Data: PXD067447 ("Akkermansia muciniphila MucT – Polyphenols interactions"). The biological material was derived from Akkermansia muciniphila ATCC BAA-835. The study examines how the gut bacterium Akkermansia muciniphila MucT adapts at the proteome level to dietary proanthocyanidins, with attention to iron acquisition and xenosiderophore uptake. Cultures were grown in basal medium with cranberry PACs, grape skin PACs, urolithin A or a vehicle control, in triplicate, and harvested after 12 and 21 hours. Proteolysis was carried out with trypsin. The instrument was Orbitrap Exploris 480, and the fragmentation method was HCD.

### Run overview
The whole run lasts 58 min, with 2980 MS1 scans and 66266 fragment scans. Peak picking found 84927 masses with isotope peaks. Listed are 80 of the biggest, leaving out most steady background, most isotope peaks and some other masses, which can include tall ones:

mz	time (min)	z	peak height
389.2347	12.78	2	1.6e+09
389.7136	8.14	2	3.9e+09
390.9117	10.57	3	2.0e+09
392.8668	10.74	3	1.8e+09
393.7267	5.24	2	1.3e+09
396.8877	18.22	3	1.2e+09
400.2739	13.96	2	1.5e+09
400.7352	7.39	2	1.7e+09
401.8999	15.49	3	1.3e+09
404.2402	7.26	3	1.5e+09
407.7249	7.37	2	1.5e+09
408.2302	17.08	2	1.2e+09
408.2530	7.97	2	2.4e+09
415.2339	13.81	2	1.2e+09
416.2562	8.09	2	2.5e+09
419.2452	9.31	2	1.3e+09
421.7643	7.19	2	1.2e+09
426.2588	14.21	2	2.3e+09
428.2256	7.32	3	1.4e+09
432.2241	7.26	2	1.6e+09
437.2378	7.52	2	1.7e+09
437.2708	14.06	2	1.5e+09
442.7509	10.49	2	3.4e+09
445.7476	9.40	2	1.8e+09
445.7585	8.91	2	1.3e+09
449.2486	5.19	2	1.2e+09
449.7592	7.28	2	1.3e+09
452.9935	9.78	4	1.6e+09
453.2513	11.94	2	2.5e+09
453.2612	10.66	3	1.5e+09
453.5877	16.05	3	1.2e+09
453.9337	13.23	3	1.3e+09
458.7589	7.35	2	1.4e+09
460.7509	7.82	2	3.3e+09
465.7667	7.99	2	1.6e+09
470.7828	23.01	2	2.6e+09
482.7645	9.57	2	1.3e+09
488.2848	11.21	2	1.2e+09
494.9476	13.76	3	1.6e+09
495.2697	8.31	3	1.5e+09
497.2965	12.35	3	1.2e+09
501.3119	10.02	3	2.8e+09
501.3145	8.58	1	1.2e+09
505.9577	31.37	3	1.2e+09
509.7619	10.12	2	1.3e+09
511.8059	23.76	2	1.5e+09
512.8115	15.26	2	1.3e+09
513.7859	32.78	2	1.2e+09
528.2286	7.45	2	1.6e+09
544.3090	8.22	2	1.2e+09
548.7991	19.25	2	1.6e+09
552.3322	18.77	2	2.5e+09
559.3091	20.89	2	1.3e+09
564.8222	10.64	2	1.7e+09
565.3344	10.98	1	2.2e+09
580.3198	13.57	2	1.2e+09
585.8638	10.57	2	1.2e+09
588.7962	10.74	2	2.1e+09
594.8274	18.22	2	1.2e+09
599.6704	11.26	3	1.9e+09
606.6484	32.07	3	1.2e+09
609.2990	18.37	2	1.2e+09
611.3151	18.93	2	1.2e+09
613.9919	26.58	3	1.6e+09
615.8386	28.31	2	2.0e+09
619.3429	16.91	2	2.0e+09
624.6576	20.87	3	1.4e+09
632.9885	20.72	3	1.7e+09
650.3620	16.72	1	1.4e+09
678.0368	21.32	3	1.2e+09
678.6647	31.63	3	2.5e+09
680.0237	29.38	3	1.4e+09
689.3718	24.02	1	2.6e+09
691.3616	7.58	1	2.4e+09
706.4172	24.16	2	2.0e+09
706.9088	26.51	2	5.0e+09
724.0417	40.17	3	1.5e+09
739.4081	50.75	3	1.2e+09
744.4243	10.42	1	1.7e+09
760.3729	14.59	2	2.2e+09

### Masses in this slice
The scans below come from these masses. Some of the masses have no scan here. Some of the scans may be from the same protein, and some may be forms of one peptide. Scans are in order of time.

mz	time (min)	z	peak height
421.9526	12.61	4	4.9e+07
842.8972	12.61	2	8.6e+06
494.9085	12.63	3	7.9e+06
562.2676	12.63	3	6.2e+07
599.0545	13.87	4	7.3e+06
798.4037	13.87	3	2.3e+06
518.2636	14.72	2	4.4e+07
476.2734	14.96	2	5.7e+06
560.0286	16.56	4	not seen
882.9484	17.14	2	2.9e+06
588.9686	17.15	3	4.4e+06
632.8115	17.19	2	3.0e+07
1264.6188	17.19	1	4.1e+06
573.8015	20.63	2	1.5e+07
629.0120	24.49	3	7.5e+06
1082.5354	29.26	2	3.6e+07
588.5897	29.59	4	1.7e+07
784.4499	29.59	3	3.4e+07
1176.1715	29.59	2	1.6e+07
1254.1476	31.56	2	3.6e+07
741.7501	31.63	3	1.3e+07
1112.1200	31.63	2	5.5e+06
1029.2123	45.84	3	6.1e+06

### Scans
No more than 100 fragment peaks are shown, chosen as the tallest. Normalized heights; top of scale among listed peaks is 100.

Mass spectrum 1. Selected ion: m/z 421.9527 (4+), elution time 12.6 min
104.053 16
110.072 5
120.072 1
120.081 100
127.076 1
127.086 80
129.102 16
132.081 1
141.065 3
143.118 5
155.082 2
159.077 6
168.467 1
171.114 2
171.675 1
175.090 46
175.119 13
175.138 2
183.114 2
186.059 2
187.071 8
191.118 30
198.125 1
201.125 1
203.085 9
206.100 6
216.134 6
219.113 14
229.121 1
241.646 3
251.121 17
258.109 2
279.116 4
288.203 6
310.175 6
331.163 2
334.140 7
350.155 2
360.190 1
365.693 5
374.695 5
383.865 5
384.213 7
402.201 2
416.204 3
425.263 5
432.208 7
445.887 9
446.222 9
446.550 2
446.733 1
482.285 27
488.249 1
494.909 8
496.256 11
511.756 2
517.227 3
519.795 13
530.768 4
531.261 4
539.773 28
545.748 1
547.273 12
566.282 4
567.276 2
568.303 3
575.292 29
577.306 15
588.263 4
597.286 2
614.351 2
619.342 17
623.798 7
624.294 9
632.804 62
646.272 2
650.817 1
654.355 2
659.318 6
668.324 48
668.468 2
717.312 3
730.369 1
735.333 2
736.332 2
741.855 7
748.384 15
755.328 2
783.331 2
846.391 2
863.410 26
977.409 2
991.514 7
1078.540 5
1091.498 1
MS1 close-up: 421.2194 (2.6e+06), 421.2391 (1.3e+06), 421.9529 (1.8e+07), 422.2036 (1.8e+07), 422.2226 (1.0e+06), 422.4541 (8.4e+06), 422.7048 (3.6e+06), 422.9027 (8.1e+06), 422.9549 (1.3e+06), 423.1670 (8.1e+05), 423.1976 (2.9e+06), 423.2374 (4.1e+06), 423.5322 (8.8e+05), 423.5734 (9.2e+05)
Peak assignments: 104.053 -> M immonium; 110.072 -> H immonium; 120.081 -> F immonium; 141.065 -> internal AS-18; 159.077 -> internal AS; 175.090 -> a2; 175.119 -> y1; 187.071 -> internal AD; 191.118 -> internal FA-28; 198.125 -> internal SK-18; 203.085 -> b2; 216.134 -> internal SK; 219.113 -> internal FA; 241.646 -> y4^2; 251.121 -> internal MF-28; 258.109 -> internal ADA; 279.116 -> internal MF; 288.203 -> y2; 310.175 -> y5^2; 331.163 -> internal SKD; 334.140 -> internal FAD; 350.155 -> b3; 360.190 -> y9^3; 365.693 -> y6-18^2; 374.695 -> y6^2; 383.865 -> y10^3; 402.201 -> internal DASK; 425.263 -> y3; 432.208 -> y7^2; 445.887 -> y12^3; 446.222 -> y12^3 isotope; 482.285 -> y4; 494.909 -> y13^3; 496.256 -> y8^2; 530.768 -> y9-18^2; 531.261 -> y9-17^2; 539.773 -> y9^2; 566.282 -> y10-18^2; 575.292 -> y10^2; 619.342 -> y5; 623.798 -> y11-18^2; 624.294 -> y11-17^2; 632.804 -> y11^2; 659.318 -> y12-18^2; 668.324 -> y12^2; 730.369 -> y6-18; 741.855 -> y13^2; 748.384 -> y6; 846.391 -> y7-17; 863.410 -> y7; 991.514 -> y8; 1078.540 -> y9
Leading candidate: AMFADASKDEHGHLR
Certainty: 99%
Source protein: Inosine-5'-monophosphate dehydrogenase (guaB, B2UQ38)

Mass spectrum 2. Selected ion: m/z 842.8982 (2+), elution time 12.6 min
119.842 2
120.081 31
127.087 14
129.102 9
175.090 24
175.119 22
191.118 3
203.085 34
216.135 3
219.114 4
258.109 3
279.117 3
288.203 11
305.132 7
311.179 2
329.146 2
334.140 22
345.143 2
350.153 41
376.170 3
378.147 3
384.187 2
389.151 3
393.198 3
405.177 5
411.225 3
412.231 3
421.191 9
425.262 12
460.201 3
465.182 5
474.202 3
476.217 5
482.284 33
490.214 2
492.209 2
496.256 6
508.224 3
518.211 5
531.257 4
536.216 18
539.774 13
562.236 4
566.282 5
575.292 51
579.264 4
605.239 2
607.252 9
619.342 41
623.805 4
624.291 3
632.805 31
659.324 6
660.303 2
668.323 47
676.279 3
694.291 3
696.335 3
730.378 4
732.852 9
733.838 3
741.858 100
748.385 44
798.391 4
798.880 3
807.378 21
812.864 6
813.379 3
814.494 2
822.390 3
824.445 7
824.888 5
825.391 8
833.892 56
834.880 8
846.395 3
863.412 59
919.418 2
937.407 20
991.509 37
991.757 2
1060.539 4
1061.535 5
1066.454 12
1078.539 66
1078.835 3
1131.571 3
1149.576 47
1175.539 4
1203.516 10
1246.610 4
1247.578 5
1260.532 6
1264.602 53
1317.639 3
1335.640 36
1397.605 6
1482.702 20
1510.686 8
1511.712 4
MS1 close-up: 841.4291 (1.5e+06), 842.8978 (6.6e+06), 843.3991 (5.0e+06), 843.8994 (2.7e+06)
The same neutral mass as scan 1, in a different charge state and at about the same time. Recurring here: that scan's y8, y8^2, y9, y9^2, y10^2, y11^2, y12^2 and y13^2.
Peak assignments: 120.081 -> F immonium; 175.090 -> a2; 175.119 -> y1; 191.118 -> internal FA-28; 203.085 -> b2; 216.135 -> internal SK; 219.114 -> internal FA; 258.109 -> internal ADA; 279.117 -> internal MF; 288.203 -> y2; 334.140 -> internal FAD; 345.143 -> internal ADAS; 350.153 -> b3; 393.198 -> a4; 405.177 -> internal FADA; 421.191 -> b4; 425.262 -> y3; 460.201 -> b9-18^2; 465.182 -> internal MFAD; 482.284 -> y4; 496.256 -> y8^2; 508.224 -> a5; 518.211 -> b5-18; 531.257 -> y9-17^2; 536.216 -> b5; 539.774 -> y9^2; 566.282 -> y10-18^2; 575.292 -> y10^2; 607.252 -> b6; 619.342 -> y5; 623.805 -> y11-18^2; 624.291 -> y11-17^2; 632.805 -> y11^2; 659.324 -> y12-18^2; 668.323 -> y12^2; 676.279 -> b7-18; 694.291 -> b7; 730.378 -> y6-18; 732.852 -> y13-18^2; 741.858 -> y13^2; 748.385 -> y6; 807.378 -> y14^2; 833.892 -> p-18^2; 863.412 -> y7; 937.407 -> b9; 991.509 -> y8; 1066.454 -> b10; 1078.539 -> y9; 1131.571 -> y10-18; 1149.576 -> y10; 1203.516 -> b11; 1247.578 -> y11-17; 1260.532 -> b12; 1264.602 -> y11; 1317.639 -> y12-18; 1335.640 -> y12; 1482.702 -> y13; 1510.686 -> b14
Leading candidate: AMFADASKDEHGHLR
Certainty: 99%
Source protein: Inosine-5'-monophosphate dehydrogenase (guaB, B2UQ38)

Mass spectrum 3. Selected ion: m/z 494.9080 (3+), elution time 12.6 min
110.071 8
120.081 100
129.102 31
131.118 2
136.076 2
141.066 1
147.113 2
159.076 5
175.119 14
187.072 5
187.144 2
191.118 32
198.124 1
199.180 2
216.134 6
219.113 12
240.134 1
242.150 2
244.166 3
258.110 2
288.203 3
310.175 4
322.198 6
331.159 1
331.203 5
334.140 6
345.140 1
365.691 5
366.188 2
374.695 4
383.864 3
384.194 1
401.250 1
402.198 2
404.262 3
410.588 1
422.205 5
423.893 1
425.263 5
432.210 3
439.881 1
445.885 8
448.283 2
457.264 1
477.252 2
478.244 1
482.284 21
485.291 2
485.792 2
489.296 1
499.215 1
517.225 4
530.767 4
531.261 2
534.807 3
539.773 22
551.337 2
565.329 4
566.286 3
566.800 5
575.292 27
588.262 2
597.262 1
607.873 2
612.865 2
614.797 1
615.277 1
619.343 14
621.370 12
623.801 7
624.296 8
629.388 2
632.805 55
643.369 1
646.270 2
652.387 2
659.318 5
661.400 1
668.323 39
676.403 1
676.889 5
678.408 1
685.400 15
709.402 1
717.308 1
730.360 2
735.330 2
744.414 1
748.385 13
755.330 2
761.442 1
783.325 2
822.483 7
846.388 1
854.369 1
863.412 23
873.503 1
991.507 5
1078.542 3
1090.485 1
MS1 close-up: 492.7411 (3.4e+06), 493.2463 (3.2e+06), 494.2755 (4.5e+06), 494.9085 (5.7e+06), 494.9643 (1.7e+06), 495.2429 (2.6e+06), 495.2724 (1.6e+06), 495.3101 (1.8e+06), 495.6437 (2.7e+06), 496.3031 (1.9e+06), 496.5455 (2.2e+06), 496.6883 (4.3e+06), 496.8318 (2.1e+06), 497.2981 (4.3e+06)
Compared with scan 1, this peptide measures about 202.08 Da lighter. The two peak together, so the shorter may have broken off the longer in the ion source. The peaks in common include scan 1's y8, y9, y9^2, y10^2, y10^3, y11^2, y12^2 and y12^3.
Peak assignments: 110.071 -> H immonium; 120.081 -> F immonium; 141.066 -> internal AS-18; 159.076 -> internal AS; 175.119 -> y1; 187.072 -> internal AD; 191.118 -> a2; 198.124 -> internal SK-18; 216.134 -> internal SK; 219.113 -> b2; 258.110 -> internal ADA; 288.203 -> y2; 310.175 -> y5^2; 331.159 -> internal SKD; 334.140 -> b3; 345.140 -> internal ADAS; 365.691 -> y6-18^2; 374.695 -> y6^2; 383.864 -> y10^3; 402.198 -> internal DASK; 422.205 -> y11^3; 425.263 -> y3; 432.210 -> y7^2; 445.885 -> y12^3; 482.284 -> y4; 530.767 -> y9-18^2; 531.261 -> y9-17^2; 539.773 -> y9^2; 566.286 -> y10-18^2; 575.292 -> y10^2; 619.343 -> y5; 623.801 -> y11-18^2; 624.296 -> y11-17^2; 632.805 -> y11^2; 659.318 -> y12-18^2; 668.323 -> y12^2; 735.330 -> b7; 748.385 -> y6; 846.388 -> y7-17; 863.412 -> y7; 991.507 -> y8; 1078.542 -> y9
Leading candidate: FADASKDEHGHLR
Certainty: 99%
Source protein: Inosine-5'-monophosphate dehydrogenase (guaB, B2UQ38)

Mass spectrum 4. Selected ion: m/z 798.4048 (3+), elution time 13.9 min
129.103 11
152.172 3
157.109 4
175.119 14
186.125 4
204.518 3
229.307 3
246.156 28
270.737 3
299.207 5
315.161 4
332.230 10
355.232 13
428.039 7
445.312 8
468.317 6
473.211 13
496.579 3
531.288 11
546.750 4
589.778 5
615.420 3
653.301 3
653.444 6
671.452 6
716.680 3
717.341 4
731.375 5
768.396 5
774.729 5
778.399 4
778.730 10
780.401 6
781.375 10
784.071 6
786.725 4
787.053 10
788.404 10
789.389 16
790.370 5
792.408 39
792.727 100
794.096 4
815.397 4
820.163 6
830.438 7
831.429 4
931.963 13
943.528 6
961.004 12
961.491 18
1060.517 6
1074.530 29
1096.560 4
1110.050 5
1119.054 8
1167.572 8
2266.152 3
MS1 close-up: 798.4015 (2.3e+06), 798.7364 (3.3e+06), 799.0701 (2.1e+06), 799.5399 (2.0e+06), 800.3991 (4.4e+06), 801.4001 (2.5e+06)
Peak assignments: 157.109 -> y1-18; 175.119 -> y1; 186.125 -> internal GK; 246.156 -> y2; 299.207 -> internal GKL; 315.161 -> b6^2; 473.211 -> b5; 531.288 -> y5; 589.778 -> b11^2; 717.341 -> b14-17^2; 731.375 -> y7; 792.408 -> p-18^3; 792.727 -> p-17^3; 830.438 -> y8; 931.963 -> b18^2; 943.528 -> y9; 961.004 -> y18^2; 1074.530 -> b21^2; 1110.050 -> b22^2; 1119.054 -> y22^2
Leading candidate: RGSGDRYGQNSSGKLVAEGVEAR
Certainty: 90%
Source protein: Inosine-5'-monophosphate dehydrogenase (guaB, B2UQ38)

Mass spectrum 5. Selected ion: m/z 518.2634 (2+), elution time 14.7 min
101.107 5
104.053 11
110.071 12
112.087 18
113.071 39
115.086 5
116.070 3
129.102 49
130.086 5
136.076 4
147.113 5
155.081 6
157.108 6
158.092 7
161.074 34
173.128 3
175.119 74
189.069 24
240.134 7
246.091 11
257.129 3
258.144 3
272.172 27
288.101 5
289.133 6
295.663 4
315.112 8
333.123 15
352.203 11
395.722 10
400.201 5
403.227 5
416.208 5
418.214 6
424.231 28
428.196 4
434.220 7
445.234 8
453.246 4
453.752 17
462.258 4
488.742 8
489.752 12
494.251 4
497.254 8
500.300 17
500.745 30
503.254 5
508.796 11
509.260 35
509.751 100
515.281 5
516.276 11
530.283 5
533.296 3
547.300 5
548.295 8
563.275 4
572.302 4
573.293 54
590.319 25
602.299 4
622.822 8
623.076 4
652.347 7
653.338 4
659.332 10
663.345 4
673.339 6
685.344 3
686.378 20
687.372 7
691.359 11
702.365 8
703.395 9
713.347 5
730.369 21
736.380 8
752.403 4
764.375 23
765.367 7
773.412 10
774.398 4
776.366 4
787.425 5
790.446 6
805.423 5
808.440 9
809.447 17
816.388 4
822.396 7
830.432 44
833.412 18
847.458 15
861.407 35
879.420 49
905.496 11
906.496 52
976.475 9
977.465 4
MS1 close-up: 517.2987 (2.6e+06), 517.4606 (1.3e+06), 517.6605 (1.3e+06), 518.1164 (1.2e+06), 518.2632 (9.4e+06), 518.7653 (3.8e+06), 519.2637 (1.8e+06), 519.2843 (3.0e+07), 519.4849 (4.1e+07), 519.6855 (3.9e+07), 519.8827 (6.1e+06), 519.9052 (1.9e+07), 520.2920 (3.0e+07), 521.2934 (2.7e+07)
Peak assignments: 104.053 -> M immonium; 112.087 -> R-17 immonium; 157.108 -> y1-18; 158.092 -> y1-17; 161.074 -> a2; 175.119 -> y1; 189.069 -> b2; 240.134 -> internal GSL-18; 246.091 -> b3; 258.144 -> internal GSL; 295.663 -> y5^2; 315.112 -> b4-18; 333.123 -> b4; 352.203 -> y6^2; 395.722 -> y7^2; 416.208 -> internal GAMR; 424.231 -> y8^2; 428.196 -> b5-18; 445.234 -> y3-17; 462.258 -> y3; 489.752 -> y9^2; 509.260 -> p-18^2; 509.751 -> p-17^2; 516.276 -> y4-17; 533.296 -> y4; 573.293 -> y5-17; 590.319 -> y5; 686.378 -> y6-17; 773.412 -> y7-17; 830.432 -> y8-17; 833.412 -> a9; 847.458 -> y8; 861.407 -> b9
Leading candidate: GMGSLGAMRR
Certainty: 95%
Source protein: Inosine-5'-monophosphate dehydrogenase (guaB, B2UQ38)

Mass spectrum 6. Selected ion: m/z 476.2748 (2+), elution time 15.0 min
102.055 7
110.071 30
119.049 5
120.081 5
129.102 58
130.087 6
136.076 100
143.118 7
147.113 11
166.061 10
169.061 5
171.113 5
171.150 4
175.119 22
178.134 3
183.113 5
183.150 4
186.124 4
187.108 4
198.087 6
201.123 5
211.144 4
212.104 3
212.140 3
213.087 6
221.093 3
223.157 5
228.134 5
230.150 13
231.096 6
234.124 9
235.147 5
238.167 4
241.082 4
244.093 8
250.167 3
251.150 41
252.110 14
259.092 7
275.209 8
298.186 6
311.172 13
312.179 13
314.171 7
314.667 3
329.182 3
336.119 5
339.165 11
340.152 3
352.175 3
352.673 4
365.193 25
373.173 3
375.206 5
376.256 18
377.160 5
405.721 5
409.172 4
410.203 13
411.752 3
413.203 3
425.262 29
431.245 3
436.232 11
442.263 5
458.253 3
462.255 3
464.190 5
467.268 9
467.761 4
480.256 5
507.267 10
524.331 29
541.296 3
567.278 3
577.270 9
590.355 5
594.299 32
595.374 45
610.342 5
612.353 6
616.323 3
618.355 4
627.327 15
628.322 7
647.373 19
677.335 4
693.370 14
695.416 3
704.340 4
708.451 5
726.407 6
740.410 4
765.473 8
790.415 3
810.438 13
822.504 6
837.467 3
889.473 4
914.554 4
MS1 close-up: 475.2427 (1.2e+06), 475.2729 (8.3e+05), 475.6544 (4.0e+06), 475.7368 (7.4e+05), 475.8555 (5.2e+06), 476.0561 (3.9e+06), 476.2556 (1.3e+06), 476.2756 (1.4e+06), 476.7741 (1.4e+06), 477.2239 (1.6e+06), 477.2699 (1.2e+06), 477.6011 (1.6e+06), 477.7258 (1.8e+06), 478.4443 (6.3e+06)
Peak assignments: 102.055 -> a1; 110.071 -> H immonium; 169.061 -> b2-18; 175.119 -> y1; 228.134 -> internal GGL; 244.093 -> b3; 298.186 -> y5^2; 312.179 -> y2; 339.165 -> b4-18; 410.203 -> b5-18; 411.752 -> y8^2; 425.262 -> y3; 467.268 -> p-18^2; 467.761 -> p-17^2; 524.331 -> y4; 595.374 -> y5; 708.451 -> y6; 765.473 -> y7; 822.504 -> y8
Leading candidate: EGGLAVIHR
Certainty: 99%
Source protein: Inosine-5'-monophosphate dehydrogenase (guaB, B2UQ38)
Probable co-eluting peptide: LHNPDYGKKPSEVVYGDVTKK/5 at m/z 475.65, with 147.113 -> y1; 251.150 -> b2; 275.209 -> y2; 365.193 -> b3; 376.256 -> y3; 577.270 -> b5; 590.355 -> y5; 647.373 -> y6; 810.438 -> y7

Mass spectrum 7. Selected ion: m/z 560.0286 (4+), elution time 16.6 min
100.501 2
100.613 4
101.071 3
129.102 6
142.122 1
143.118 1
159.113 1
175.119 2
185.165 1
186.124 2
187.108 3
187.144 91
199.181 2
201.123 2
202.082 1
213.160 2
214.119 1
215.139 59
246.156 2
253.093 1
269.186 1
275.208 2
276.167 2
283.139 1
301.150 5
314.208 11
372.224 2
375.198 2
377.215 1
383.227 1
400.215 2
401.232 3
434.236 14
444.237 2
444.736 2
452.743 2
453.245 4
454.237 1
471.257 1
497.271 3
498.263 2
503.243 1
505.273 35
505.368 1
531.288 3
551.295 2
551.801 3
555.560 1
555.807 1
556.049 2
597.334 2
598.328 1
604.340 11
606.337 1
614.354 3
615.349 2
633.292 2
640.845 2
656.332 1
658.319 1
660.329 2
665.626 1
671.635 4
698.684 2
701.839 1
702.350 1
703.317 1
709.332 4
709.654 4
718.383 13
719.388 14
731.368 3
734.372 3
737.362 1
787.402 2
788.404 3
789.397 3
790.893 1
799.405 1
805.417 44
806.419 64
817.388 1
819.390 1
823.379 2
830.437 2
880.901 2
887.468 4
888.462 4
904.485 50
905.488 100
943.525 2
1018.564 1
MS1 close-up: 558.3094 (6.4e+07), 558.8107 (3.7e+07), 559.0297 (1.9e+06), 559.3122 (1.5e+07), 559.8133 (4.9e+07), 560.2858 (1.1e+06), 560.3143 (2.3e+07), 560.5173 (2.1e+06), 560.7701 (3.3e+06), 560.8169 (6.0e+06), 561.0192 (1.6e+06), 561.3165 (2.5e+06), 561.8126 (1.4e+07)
Relative to scan 4, the neutral mass is about 156.11 Da lighter. The peaks in common include that scan's y1, y2, y5, y7, y8 and y9.
Peak assignments: 101.071 -> Q immonium; 175.119 -> y1; 202.082 -> b3; 246.156 -> y2; 375.198 -> y3; 531.288 -> y5; 660.329 -> y6; 731.368 -> y7; 830.437 -> y8; 943.525 -> y9
Leading candidate: GSGDRYGQNSSGKLVAEGVEAR
Certainty: 90%
Source protein: Inosine-5'-monophosphate dehydrogenase (guaB, B2UQ38)
Probable co-eluting peptide: TIVSNVAGTTR/2 at m/z 559.81, with 215.139 -> b2; 276.167 -> y2; 314.208 -> b3; 377.215 -> y3; 434.236 -> y4; 505.273 -> y5; 604.340 -> y6; 614.354 -> b6; 718.383 -> y7; 805.417 -> y8; 904.485 -> y9

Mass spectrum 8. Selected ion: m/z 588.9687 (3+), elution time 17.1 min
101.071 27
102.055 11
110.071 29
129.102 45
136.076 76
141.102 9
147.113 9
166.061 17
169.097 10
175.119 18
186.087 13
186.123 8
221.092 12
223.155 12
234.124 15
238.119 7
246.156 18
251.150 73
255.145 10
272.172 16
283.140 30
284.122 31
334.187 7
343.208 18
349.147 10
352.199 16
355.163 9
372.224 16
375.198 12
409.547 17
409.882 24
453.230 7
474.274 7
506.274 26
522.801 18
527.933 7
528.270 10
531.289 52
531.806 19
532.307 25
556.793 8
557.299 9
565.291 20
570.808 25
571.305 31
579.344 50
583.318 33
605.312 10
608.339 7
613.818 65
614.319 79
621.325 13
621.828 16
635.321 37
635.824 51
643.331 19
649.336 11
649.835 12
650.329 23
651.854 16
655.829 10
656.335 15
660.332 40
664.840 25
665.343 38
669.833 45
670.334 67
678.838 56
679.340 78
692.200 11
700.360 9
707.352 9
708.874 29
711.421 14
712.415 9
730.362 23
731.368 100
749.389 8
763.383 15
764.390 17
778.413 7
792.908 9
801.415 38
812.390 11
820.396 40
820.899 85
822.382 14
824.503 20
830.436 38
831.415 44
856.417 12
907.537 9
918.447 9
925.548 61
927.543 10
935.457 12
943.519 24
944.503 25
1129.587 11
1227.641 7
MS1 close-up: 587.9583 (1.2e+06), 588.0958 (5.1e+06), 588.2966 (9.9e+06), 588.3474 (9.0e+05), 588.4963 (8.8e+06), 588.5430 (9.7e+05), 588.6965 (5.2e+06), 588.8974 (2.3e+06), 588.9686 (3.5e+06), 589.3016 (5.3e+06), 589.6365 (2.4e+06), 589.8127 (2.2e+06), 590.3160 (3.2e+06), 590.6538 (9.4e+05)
Compared with scan 7, the neutral mass is about 472.20 Da lighter. Shared peaks include that scan's y1, y2, y3, y5, y6, y7, y8 and y9.
Peak assignments: 101.071 -> Q immonium; 102.055 -> E immonium; 136.076 -> Y immonium; 175.119 -> y1; 221.092 -> b2; 246.156 -> y2; 349.147 -> b3; 375.198 -> y3; 531.289 -> y5; 608.339 -> y12^2; 651.854 -> y13^2; 660.332 -> y6; 700.360 -> y14-17^2; 708.874 -> y14^2; 731.368 -> y7; 764.390 -> y15-17^2; 792.908 -> y16-17^2; 801.415 -> y16^2; 830.436 -> y8; 935.457 -> b9; 943.519 -> y9
Leading candidate: YGQNSSGKLVAEGVEAR
Certainty: 99%
Source protein: Inosine-5'-monophosphate dehydrogenase (guaB, B2UQ38)
Probable co-eluting peptide: RKPSCRPVSEESPADAPGQLTSHYAPR/5 at m/z 588.10, with 272.172 -> y2; 343.208 -> y3; 506.274 -> y4; 643.331 -> y5; 730.362 -> y6; 831.415 -> y7

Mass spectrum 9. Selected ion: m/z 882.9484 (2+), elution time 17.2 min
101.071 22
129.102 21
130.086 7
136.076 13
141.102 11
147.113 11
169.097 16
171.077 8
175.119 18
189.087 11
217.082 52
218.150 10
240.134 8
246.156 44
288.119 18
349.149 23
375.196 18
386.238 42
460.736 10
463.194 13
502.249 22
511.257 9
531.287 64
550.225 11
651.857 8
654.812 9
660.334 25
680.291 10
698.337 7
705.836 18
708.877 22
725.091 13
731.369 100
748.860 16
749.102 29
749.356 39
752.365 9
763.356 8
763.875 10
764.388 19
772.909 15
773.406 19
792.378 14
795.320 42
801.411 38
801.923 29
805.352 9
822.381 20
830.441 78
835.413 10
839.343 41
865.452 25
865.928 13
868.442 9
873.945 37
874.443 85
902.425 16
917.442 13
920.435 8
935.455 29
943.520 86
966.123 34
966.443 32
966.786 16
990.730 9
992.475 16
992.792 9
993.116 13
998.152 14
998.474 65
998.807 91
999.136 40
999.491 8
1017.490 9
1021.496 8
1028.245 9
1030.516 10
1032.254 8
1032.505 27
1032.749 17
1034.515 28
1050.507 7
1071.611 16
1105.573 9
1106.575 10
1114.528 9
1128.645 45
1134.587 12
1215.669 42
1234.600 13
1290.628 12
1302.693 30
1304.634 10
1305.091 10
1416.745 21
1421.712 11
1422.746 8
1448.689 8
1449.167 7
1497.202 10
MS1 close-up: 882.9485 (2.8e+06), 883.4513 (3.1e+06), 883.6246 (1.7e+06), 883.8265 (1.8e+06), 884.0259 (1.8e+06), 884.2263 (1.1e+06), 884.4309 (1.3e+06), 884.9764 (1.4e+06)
Same neutral mass as scan 8, at another charge and at about the same time. The peaks in common include that scan's y5, y6, y7, y8, y9, y13^2, y14^2 and y16^2.
Peak assignments: 101.071 -> Q immonium; 136.076 -> Y immonium; 175.119 -> y1; 246.156 -> y2; 349.149 -> b3; 375.196 -> y3; 386.238 -> internal SGKL; 463.194 -> b4; 531.287 -> y5; 550.225 -> b5; 651.857 -> y13^2; 660.334 -> y6; 708.877 -> y14^2; 731.369 -> y7; 764.388 -> y15-17^2; 772.909 -> y15^2; 773.406 -> y15^2 isotope; 801.411 -> y16^2; 805.352 -> b8-17; 822.381 -> b8; 830.441 -> y8; 873.945 -> p-18^2; 874.443 -> p-17^2; 917.442 -> b9-18; 935.455 -> b9; 943.520 -> y9; 1017.490 -> b10-17; 1034.515 -> b10; 1071.611 -> y10; 1105.573 -> b11; 1106.575 -> b11 isotope; 1128.645 -> y11; 1215.669 -> y12; 1234.600 -> b12; 1302.693 -> y13; 1416.745 -> y14
Leading candidate: YGQNSSGKLVAEGVEAR
Certainty: 99%
Source protein: Inosine-5'-monophosphate dehydrogenase (guaB, B2UQ38)

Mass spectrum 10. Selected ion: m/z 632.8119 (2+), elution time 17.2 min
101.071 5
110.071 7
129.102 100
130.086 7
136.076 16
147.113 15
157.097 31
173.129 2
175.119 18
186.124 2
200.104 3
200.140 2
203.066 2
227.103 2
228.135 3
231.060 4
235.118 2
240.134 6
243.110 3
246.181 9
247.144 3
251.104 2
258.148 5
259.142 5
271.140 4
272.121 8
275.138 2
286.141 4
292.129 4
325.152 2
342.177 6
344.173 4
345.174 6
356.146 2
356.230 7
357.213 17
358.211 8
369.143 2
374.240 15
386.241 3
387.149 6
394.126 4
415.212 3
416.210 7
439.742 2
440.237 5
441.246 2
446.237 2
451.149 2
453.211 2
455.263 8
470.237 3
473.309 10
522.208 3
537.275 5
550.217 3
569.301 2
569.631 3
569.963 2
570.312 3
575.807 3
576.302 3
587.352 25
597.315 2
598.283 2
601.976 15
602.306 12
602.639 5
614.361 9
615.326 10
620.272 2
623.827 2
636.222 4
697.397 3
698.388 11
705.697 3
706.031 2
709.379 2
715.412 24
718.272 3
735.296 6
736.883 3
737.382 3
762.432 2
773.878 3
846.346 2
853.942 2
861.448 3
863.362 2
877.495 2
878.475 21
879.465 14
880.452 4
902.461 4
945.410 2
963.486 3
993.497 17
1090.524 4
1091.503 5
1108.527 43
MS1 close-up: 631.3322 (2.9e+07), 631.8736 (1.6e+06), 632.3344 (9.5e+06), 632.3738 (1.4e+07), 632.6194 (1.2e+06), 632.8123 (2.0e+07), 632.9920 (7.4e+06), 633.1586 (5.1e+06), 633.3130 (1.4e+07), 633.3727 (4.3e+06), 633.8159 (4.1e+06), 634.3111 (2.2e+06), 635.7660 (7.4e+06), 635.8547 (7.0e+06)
Peak assignments: 101.071 -> Q immonium; 129.102 -> a2; 130.086 -> y1-17; 136.076 -> Y immonium; 147.113 -> y1; 157.097 -> b2; 200.140 -> internal VQ-28; 203.066 -> internal DD-28; 228.135 -> internal VQ; 231.060 -> internal DD; 243.110 -> internal QN; 246.181 -> y2; 272.121 -> b3; 292.129 -> internal YQ; 342.177 -> internal QNV; 356.230 -> y3-18; 357.213 -> y3-17; 358.211 -> y6^2; 369.143 -> b4-18; 374.240 -> y3; 387.149 -> b4; 394.126 -> internal DDY; 439.742 -> y7^2; 441.246 -> internal NVQV; 470.237 -> internal QNVQ; 473.309 -> y4; 550.217 -> b5; 587.352 -> y5; 698.388 -> y6-17; 715.412 -> y6; 861.448 -> y7-17; 878.475 -> y7; 993.497 -> y8; 1090.524 -> y9-18; 1091.503 -> y9-17; 1108.527 -> y9
Leading candidate: GVDDYQNVQVK
Certainty: 99%
Source protein: Inosine-5'-monophosphate dehydrogenase (guaB, B2UQ38)

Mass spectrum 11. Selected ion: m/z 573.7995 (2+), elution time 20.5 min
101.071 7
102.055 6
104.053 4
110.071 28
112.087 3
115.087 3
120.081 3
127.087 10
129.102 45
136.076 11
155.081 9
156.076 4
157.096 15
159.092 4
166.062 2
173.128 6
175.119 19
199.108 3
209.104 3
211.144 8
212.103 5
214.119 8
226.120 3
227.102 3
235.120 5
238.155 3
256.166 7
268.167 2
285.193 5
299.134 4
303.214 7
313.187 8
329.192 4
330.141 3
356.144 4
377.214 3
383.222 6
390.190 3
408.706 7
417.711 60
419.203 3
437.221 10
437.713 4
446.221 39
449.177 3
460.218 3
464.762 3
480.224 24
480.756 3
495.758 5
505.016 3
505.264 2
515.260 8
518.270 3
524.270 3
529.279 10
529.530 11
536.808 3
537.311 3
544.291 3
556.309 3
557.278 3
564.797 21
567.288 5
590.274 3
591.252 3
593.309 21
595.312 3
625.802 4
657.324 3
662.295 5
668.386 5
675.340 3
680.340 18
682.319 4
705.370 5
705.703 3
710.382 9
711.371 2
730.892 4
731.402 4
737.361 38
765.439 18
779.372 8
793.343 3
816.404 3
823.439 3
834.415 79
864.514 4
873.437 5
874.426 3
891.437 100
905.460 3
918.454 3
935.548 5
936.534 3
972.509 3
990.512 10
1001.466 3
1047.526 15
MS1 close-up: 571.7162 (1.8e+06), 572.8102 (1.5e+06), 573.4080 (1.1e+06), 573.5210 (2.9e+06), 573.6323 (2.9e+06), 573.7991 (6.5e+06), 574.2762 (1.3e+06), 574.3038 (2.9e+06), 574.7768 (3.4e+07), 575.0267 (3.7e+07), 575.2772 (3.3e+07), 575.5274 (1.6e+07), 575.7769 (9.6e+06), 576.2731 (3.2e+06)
Peak assignments: 112.087 -> R-17 immonium; 127.087 -> internal GP-28; 129.102 -> a2; 155.081 -> internal GP; 157.096 -> b2; 175.119 -> y1; 212.103 -> internal GPG; 214.119 -> internal GVG; 238.155 -> b3-18; 256.166 -> b3; 285.193 -> a4; 299.134 -> internal GPGS; 313.187 -> b4; 377.214 -> y3; 408.706 -> y8-18^2; 417.711 -> y8^2; 437.221 -> y9-18^2; 437.713 -> y9-17^2; 446.221 -> y9^2; 480.224 -> y4; 495.758 -> y10^2; 515.260 -> y11-18^2; 524.270 -> y11^2; 564.797 -> p-18^2; 593.309 -> y5; 680.340 -> y6; 737.361 -> y7; 816.404 -> y8-18; 834.415 -> y8; 891.437 -> y9; 990.512 -> y10; 1047.526 -> y11
Leading candidate: VGVGPGSICTTR
Certainty: 99%
Source protein: Inosine-5'-monophosphate dehydrogenase (guaB, B2UQ38)

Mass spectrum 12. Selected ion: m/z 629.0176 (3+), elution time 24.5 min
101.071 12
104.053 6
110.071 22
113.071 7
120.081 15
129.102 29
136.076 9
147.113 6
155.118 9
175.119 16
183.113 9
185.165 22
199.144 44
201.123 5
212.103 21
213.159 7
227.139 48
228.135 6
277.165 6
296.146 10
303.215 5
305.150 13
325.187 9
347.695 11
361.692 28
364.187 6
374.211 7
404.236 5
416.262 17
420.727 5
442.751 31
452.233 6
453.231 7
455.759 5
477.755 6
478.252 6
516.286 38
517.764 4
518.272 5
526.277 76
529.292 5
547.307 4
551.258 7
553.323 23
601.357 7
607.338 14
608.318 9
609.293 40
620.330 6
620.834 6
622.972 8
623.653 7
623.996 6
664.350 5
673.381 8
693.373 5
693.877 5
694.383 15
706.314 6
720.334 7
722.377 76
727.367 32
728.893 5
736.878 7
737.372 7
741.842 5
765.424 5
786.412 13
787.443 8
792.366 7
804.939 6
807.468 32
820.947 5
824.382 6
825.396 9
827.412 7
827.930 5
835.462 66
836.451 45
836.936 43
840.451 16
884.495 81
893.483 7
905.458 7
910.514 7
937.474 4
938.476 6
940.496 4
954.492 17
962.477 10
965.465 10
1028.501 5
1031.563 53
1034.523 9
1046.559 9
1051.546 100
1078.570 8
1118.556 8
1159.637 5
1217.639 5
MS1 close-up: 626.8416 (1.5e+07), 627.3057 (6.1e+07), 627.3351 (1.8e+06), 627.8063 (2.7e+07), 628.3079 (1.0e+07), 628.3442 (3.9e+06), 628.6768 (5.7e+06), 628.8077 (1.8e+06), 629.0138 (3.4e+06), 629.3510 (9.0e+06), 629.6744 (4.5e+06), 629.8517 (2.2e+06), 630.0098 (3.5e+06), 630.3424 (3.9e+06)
Peak assignments: 101.071 -> a2; 175.119 -> y1; 228.135 -> b3; 404.236 -> b9-17^2; 453.231 -> y8^2; 551.258 -> y4; 664.350 -> y5; 765.424 -> y15^2; 807.468 -> b9-17; 820.947 -> y16-17^2; 905.458 -> y8; 962.477 -> y9; 1118.556 -> y11; 1217.639 -> y12
Leading candidate: AGVQAIKVGVGPGSIC[Propionamide]TTR
Certainty: 40%
Source protein: Inosine-5'-monophosphate dehydrogenase (guaB, B2UQ38), if the peptide is right

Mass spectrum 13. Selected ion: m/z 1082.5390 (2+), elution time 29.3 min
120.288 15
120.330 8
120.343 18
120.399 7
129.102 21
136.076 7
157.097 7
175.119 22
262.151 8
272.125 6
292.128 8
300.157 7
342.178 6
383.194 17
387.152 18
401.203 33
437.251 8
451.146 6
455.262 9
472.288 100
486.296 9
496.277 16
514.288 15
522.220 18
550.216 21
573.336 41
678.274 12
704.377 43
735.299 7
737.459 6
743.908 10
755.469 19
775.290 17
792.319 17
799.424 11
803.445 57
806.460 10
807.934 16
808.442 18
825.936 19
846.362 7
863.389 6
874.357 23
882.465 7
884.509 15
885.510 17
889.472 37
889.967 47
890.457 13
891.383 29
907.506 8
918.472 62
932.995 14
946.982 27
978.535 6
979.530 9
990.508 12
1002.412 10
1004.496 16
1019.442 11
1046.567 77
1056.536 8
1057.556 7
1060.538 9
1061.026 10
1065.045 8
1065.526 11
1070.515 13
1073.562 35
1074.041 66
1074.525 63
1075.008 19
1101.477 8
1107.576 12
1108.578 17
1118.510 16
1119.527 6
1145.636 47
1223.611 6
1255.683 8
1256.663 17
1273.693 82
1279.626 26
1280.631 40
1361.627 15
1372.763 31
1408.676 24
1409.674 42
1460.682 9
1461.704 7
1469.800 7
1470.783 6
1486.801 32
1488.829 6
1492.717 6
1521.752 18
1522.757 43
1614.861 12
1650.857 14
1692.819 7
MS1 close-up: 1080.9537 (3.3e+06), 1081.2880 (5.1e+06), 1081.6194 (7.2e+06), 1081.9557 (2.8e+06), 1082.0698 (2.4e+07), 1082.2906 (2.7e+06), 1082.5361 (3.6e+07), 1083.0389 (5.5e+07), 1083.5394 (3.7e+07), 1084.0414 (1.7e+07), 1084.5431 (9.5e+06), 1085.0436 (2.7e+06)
Compared with scan 10, the neutral mass is about 899.45 Da heavier. The peaks in common include scan 10's b2, b3, b4 and b5. Shifted by that mass: scan 10's y1 to 1046.567 (y9 here), y2 to 1145.636 (y10 here), y3 to 1273.693 (y11 here), y4 to 1372.763 (y12 here), y5 to 1486.801 (y13 here).
Peak assignments: 129.102 -> a2; 136.076 -> Y immonium; 157.097 -> b2; 175.119 -> y1; 262.151 -> y2; 272.125 -> b3; 292.128 -> internal YQ; 342.178 -> internal QNV; 387.152 -> b4; 455.262 -> y4-17; 472.288 -> y4; 522.220 -> a5; 550.216 -> b5; 573.336 -> y5; 678.274 -> b6; 704.377 -> y6; 743.908 -> y13^2; 775.290 -> b7-17; 792.319 -> b7; 799.424 -> y14-17^2; 803.445 -> y7; 807.934 -> y14^2; 808.442 -> y14^2 isotope; 863.389 -> a8; 874.357 -> b8-17; 889.472 -> y15^2; 889.967 -> y15^2 isotope; 891.383 -> b8; 918.472 -> y8; 946.982 -> y16^2; 1002.412 -> b9-17; 1004.496 -> y17^2; 1019.442 -> b9; 1046.567 -> y9; 1101.477 -> b10-17; 1118.510 -> b10; 1145.636 -> y10; 1255.683 -> y11-18; 1256.663 -> y11-17; 1273.693 -> y11; 1361.627 -> b12; 1372.763 -> y12; 1486.801 -> y13; 1614.861 -> y14
Leading candidate: GVDDYQNVQVKDVMTPLSR
Certainty: 99%
Source protein: Inosine-5'-monophosphate dehydrogenase (guaB, B2UQ38)
Probable co-eluting peptide: AIDTLKLEGDEATGAQIVYR/2 at m/z 1082.07, with 300.157 -> b3; 401.203 -> b4; 437.251 -> y3; 514.288 -> b5; 755.469 -> b7; 884.509 -> b8; 907.506 -> y8; 978.535 -> y9; 1107.576 -> y10; 1279.626 -> y12; 1408.676 -> y13; 1521.752 -> y14

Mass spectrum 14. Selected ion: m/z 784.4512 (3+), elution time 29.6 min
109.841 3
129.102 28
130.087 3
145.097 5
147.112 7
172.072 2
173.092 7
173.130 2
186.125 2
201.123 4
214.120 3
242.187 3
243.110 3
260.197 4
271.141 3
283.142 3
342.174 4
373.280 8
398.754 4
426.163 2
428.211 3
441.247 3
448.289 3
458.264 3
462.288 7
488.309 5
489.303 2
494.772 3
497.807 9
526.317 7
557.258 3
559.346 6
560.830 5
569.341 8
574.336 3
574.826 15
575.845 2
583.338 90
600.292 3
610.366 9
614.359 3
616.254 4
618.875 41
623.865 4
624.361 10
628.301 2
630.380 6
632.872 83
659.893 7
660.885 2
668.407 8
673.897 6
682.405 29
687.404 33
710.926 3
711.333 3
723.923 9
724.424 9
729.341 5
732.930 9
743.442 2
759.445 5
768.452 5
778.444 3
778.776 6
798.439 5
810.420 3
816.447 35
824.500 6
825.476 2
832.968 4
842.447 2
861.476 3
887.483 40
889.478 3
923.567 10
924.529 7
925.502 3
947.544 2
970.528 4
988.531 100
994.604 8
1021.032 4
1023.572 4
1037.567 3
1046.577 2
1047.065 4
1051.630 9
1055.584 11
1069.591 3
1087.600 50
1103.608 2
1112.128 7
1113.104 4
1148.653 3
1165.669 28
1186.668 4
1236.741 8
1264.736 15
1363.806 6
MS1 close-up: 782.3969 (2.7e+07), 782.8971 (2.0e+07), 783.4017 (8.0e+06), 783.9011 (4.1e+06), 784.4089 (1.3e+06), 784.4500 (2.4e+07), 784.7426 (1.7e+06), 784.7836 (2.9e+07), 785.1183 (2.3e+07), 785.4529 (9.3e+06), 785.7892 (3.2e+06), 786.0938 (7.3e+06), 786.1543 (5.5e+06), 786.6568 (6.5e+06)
Peak assignments: 129.102 -> y1-18; 130.087 -> y1-17; 145.097 -> internal TA-28; 147.112 -> y1; 172.072 -> internal GN; 173.092 -> internal TA; 173.130 -> internal VT-28; 186.125 -> internal NV-28; 201.123 -> internal VT; 214.120 -> internal NV; 242.187 -> b2; 243.110 -> internal AGN; 260.197 -> y2; 271.141 -> internal GNV; 342.174 -> internal VAGN; 373.280 -> y3; 458.264 -> b4; 462.288 -> b8^2; 488.309 -> y4; 494.772 -> y10^2; 497.807 -> b9^2; 526.317 -> b10^2; 559.346 -> y5; 574.336 -> b11-18^2; 574.826 -> b11-17^2; 583.338 -> b11^2; 614.359 -> b5; 623.865 -> b12-18^2; 624.361 -> b12-17^2; 630.380 -> y6; 632.872 -> b12^2; 673.897 -> b13-17^2; 682.405 -> b13^2; 687.404 -> y7; 723.923 -> b14-18^2; 724.424 -> b14-17^2; 732.930 -> b14^2; 759.445 -> b15-18^2; 768.452 -> b15^2; 778.444 -> p-18^3; 778.776 -> p-17^3; 798.439 -> y8-18; 816.447 -> y8; 824.500 -> b7; 832.968 -> b16^2; 861.476 -> b17^2; 887.483 -> y9; 923.567 -> b8; 947.544 -> y19^2; 970.528 -> y10-18; 988.531 -> y10; 994.604 -> b9; 1037.567 -> b21-18^2; 1046.577 -> b21^2; 1047.065 -> y21-17^2; 1051.630 -> b10; 1055.584 -> y21^2; 1069.591 -> y11-18; 1087.600 -> y11; 1103.608 -> y22-17^2; 1112.128 -> y22^2; 1148.653 -> b11-17; 1165.669 -> b11; 1186.668 -> y12; 1236.741 -> a12; 1264.736 -> b12; 1363.806 -> b13
Leading candidate: KLTDRPIVAGNVVTAEGAADLIK
Certainty: 99%
Source protein: Inosine-5'-monophosphate dehydrogenase (guaB, B2UQ38)

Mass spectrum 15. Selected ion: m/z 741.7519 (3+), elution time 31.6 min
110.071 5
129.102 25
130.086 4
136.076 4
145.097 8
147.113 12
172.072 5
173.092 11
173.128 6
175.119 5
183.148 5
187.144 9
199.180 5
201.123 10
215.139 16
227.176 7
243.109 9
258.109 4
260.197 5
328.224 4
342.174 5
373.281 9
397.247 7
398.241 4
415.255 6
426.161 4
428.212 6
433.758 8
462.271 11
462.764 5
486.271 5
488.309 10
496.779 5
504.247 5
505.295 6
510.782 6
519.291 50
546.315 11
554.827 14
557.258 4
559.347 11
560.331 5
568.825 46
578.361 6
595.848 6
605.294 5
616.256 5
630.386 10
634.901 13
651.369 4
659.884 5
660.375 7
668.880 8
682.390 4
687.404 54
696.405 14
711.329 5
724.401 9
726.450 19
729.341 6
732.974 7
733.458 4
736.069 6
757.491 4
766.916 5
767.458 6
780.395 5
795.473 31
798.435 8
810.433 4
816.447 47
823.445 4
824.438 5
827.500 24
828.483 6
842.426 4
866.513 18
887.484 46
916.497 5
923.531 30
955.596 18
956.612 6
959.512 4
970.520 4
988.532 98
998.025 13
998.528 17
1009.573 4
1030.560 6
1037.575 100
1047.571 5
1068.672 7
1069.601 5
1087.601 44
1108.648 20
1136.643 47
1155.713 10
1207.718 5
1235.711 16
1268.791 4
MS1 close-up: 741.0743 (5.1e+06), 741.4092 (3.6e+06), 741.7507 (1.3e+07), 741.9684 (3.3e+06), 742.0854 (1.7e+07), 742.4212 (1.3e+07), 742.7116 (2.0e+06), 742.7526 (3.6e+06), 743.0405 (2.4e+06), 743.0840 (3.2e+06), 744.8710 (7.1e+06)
Compared with scan 14, the neutral mass is about 128.10 Da lighter. The peaks in common include scan 14's y4, y5, y6, y7, y8, y9, y10 and y11. Moved by the same mass, divided by the ion's charge: that scan's b5 to 486.271 (b4 here), b7 to 696.405 (b6 here), b8 to 795.473 (b7 here), b8^2 to 398.241 (b7^2 here), b9 to 866.513 (b8 here).
Peak assignments: 129.102 -> y1-18; 130.086 -> y1-17; 145.097 -> internal TA-28; 147.113 -> y1; 172.072 -> internal GN; 173.092 -> internal TA; 173.128 -> internal VT-28; 187.144 -> y3^2; 199.180 -> internal LI-28; 201.123 -> internal VT; 215.139 -> b2; 227.176 -> internal LI; 243.109 -> internal AGN; 258.109 -> internal AEG; 260.197 -> y2; 373.281 -> y3; 398.241 -> b7^2; 433.758 -> b8^2; 462.271 -> b9^2; 486.271 -> b4; 488.309 -> y4; 510.782 -> b10-17^2; 519.291 -> b10^2; 559.347 -> y5; 568.825 -> b11^2; 630.386 -> y6; 659.884 -> b13-18^2; 660.375 -> b13-17^2; 668.880 -> b13^2; 687.404 -> y7; 696.405 -> b6; 736.069 -> p-17^3; 795.473 -> b7; 798.435 -> y8-18; 816.447 -> y8; 824.438 -> b17-17^2; 866.513 -> b8; 887.484 -> y9; 923.531 -> b9; 970.520 -> y10-18; 988.532 -> y10; 1009.573 -> a10; 1030.560 -> b21-17^2; 1037.575 -> b10; 1087.601 -> y11; 1108.648 -> a11; 1136.643 -> b11; 1207.718 -> a12; 1235.711 -> b12
Leading candidate: LTDRPIVAGNVVTAEGAADLIK
Certainty: 99%
Source protein: Inosine-5'-monophosphate dehydrogenase (guaB, B2UQ38)
Probable co-eluting peptide: TLLSLKTPEVIIR/2 at m/z 741.97, with 175.119 -> y1; 328.224 -> b3; 415.255 -> b4; 726.450 -> y6; 827.500 -> y7; 955.596 -> y8; 1068.672 -> y9; 1155.713 -> y10; 1268.791 -> y11

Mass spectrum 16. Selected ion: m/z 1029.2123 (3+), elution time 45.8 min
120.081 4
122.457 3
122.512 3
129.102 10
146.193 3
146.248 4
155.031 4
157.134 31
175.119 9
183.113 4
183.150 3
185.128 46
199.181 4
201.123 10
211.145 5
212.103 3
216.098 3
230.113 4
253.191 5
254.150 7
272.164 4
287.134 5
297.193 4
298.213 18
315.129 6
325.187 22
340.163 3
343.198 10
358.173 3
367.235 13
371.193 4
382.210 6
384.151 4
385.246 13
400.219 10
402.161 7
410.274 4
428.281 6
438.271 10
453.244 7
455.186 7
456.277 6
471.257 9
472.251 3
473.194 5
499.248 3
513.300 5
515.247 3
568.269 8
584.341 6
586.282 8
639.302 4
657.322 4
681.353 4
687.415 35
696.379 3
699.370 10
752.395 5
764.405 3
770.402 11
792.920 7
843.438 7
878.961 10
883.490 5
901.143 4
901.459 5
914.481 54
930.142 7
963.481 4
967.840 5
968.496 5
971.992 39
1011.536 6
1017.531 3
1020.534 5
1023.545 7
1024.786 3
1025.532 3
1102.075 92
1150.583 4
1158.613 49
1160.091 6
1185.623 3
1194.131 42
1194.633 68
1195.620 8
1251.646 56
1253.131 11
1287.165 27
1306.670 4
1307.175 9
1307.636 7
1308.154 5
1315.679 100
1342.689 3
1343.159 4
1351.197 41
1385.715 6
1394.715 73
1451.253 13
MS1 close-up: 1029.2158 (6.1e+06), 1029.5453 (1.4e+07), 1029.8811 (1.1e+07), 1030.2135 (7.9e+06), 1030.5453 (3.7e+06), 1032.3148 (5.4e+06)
Peak assignments: 120.081 -> F immonium; 157.134 -> a2; 175.119 -> y1; 183.113 -> internal IS-18; 185.128 -> b2; 201.123 -> internal IS; 212.103 -> internal ATG-18; 216.098 -> internal SAG; 230.113 -> internal ATG; 287.134 -> internal SAGA; 298.213 -> b3; 315.129 -> internal AGAD; 340.163 -> internal HTT; 367.235 -> b4-18; 371.193 -> internal ADAL; 385.246 -> b4; 400.219 -> internal VVSN; 438.271 -> b5-18; 456.277 -> b5; 472.251 -> y4-17; 513.300 -> b6; 584.341 -> b7; 681.353 -> b8-18; 687.415 -> y6; 699.370 -> b8; 752.395 -> b9-18; 764.405 -> y13^2; 770.402 -> b9; 792.920 -> y14^2; 843.438 -> y15^2; 878.961 -> y16^2; 883.490 -> b10; 914.481 -> y17^2; 930.142 -> y27^3; 963.481 -> y18-17^2; 967.840 -> y28^3; 971.992 -> y18^2; 1023.545 -> p-17^3; 1102.075 -> y20^2; 1158.613 -> y21^2; 1185.623 -> y22-17^2; 1194.131 -> y22^2; 1194.633 -> y22^2 isotope; 1251.646 -> y23^2; 1287.165 -> y24^2; 1306.670 -> y25-18^2; 1307.175 -> y25-17^2; 1315.679 -> y25^2; 1342.689 -> b27^2; 1351.197 -> y26^2; 1385.715 -> y27-18^2; 1394.715 -> y27^2; 1451.253 -> y28^2
Leading candidate: ALISAGADALFIDAATGHTTRVMDVVSNLR
Certainty: 99%
Source protein: Inosine-5'-monophosphate dehydrogenase (guaB, B2UQ38)

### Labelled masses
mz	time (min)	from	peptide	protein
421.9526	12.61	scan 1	AMFADASKDEHGHLR	guaB
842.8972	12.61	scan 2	AMFADASKDEHGHLR	guaB
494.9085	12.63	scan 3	FADASKDEHGHLR	guaB
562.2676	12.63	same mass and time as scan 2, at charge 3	AMFADASKDEHGHLR	guaB
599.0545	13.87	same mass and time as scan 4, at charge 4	RGSGDRYGQNSSGKLVAEGVEAR	guaB
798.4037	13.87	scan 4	RGSGDRYGQNSSGKLVAEGVEAR	guaB
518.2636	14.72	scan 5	GMGSLGAMRR	guaB
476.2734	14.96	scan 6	EGGLAVIHR	guaB
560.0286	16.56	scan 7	GSGDRYGQNSSGKLVAEGVEAR	guaB
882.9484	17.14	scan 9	YGQNSSGKLVAEGVEAR	guaB
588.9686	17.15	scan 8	YGQNSSGKLVAEGVEAR	guaB
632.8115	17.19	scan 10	GVDDYQNVQVK	guaB
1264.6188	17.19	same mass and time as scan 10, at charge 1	GVDDYQNVQVK	guaB
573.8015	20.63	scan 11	VGVGPGSICTTR	guaB
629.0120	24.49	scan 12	AGVQAIKVGVGPGSIC[Propionamide]TTR (only a guess)	guaB, if the peptide is right
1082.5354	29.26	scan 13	GVDDYQNVQVKDVMTPLSR	guaB
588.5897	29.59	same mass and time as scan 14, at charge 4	KLTDRPIVAGNVVTAEGAADLIK	guaB
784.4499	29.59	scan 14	KLTDRPIVAGNVVTAEGAADLIK	guaB
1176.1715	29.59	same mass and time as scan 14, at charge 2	KLTDRPIVAGNVVTAEGAADLIK	guaB
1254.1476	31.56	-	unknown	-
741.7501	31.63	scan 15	LTDRPIVAGNVVTAEGAADLIK	guaB
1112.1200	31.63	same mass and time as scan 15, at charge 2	LTDRPIVAGNVVTAEGAADLIK	guaB
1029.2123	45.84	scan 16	ALISAGADALFIDAATGHTTRVMDVVSNLR	guaB

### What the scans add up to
- Scans 1, 2, 3, 4, 5, 6, 7, 8, 9, 10, 11, 13, 14, 15 and 16: 13 peptides of Inosine-5'-monophosphate dehydrogenase (guaB, B2UQ38). These scans cover residues 63-71, 140-158, 205-219, 236-288, 296-307 and 386-417 of its 483 residues. Scan 12 may belong here too.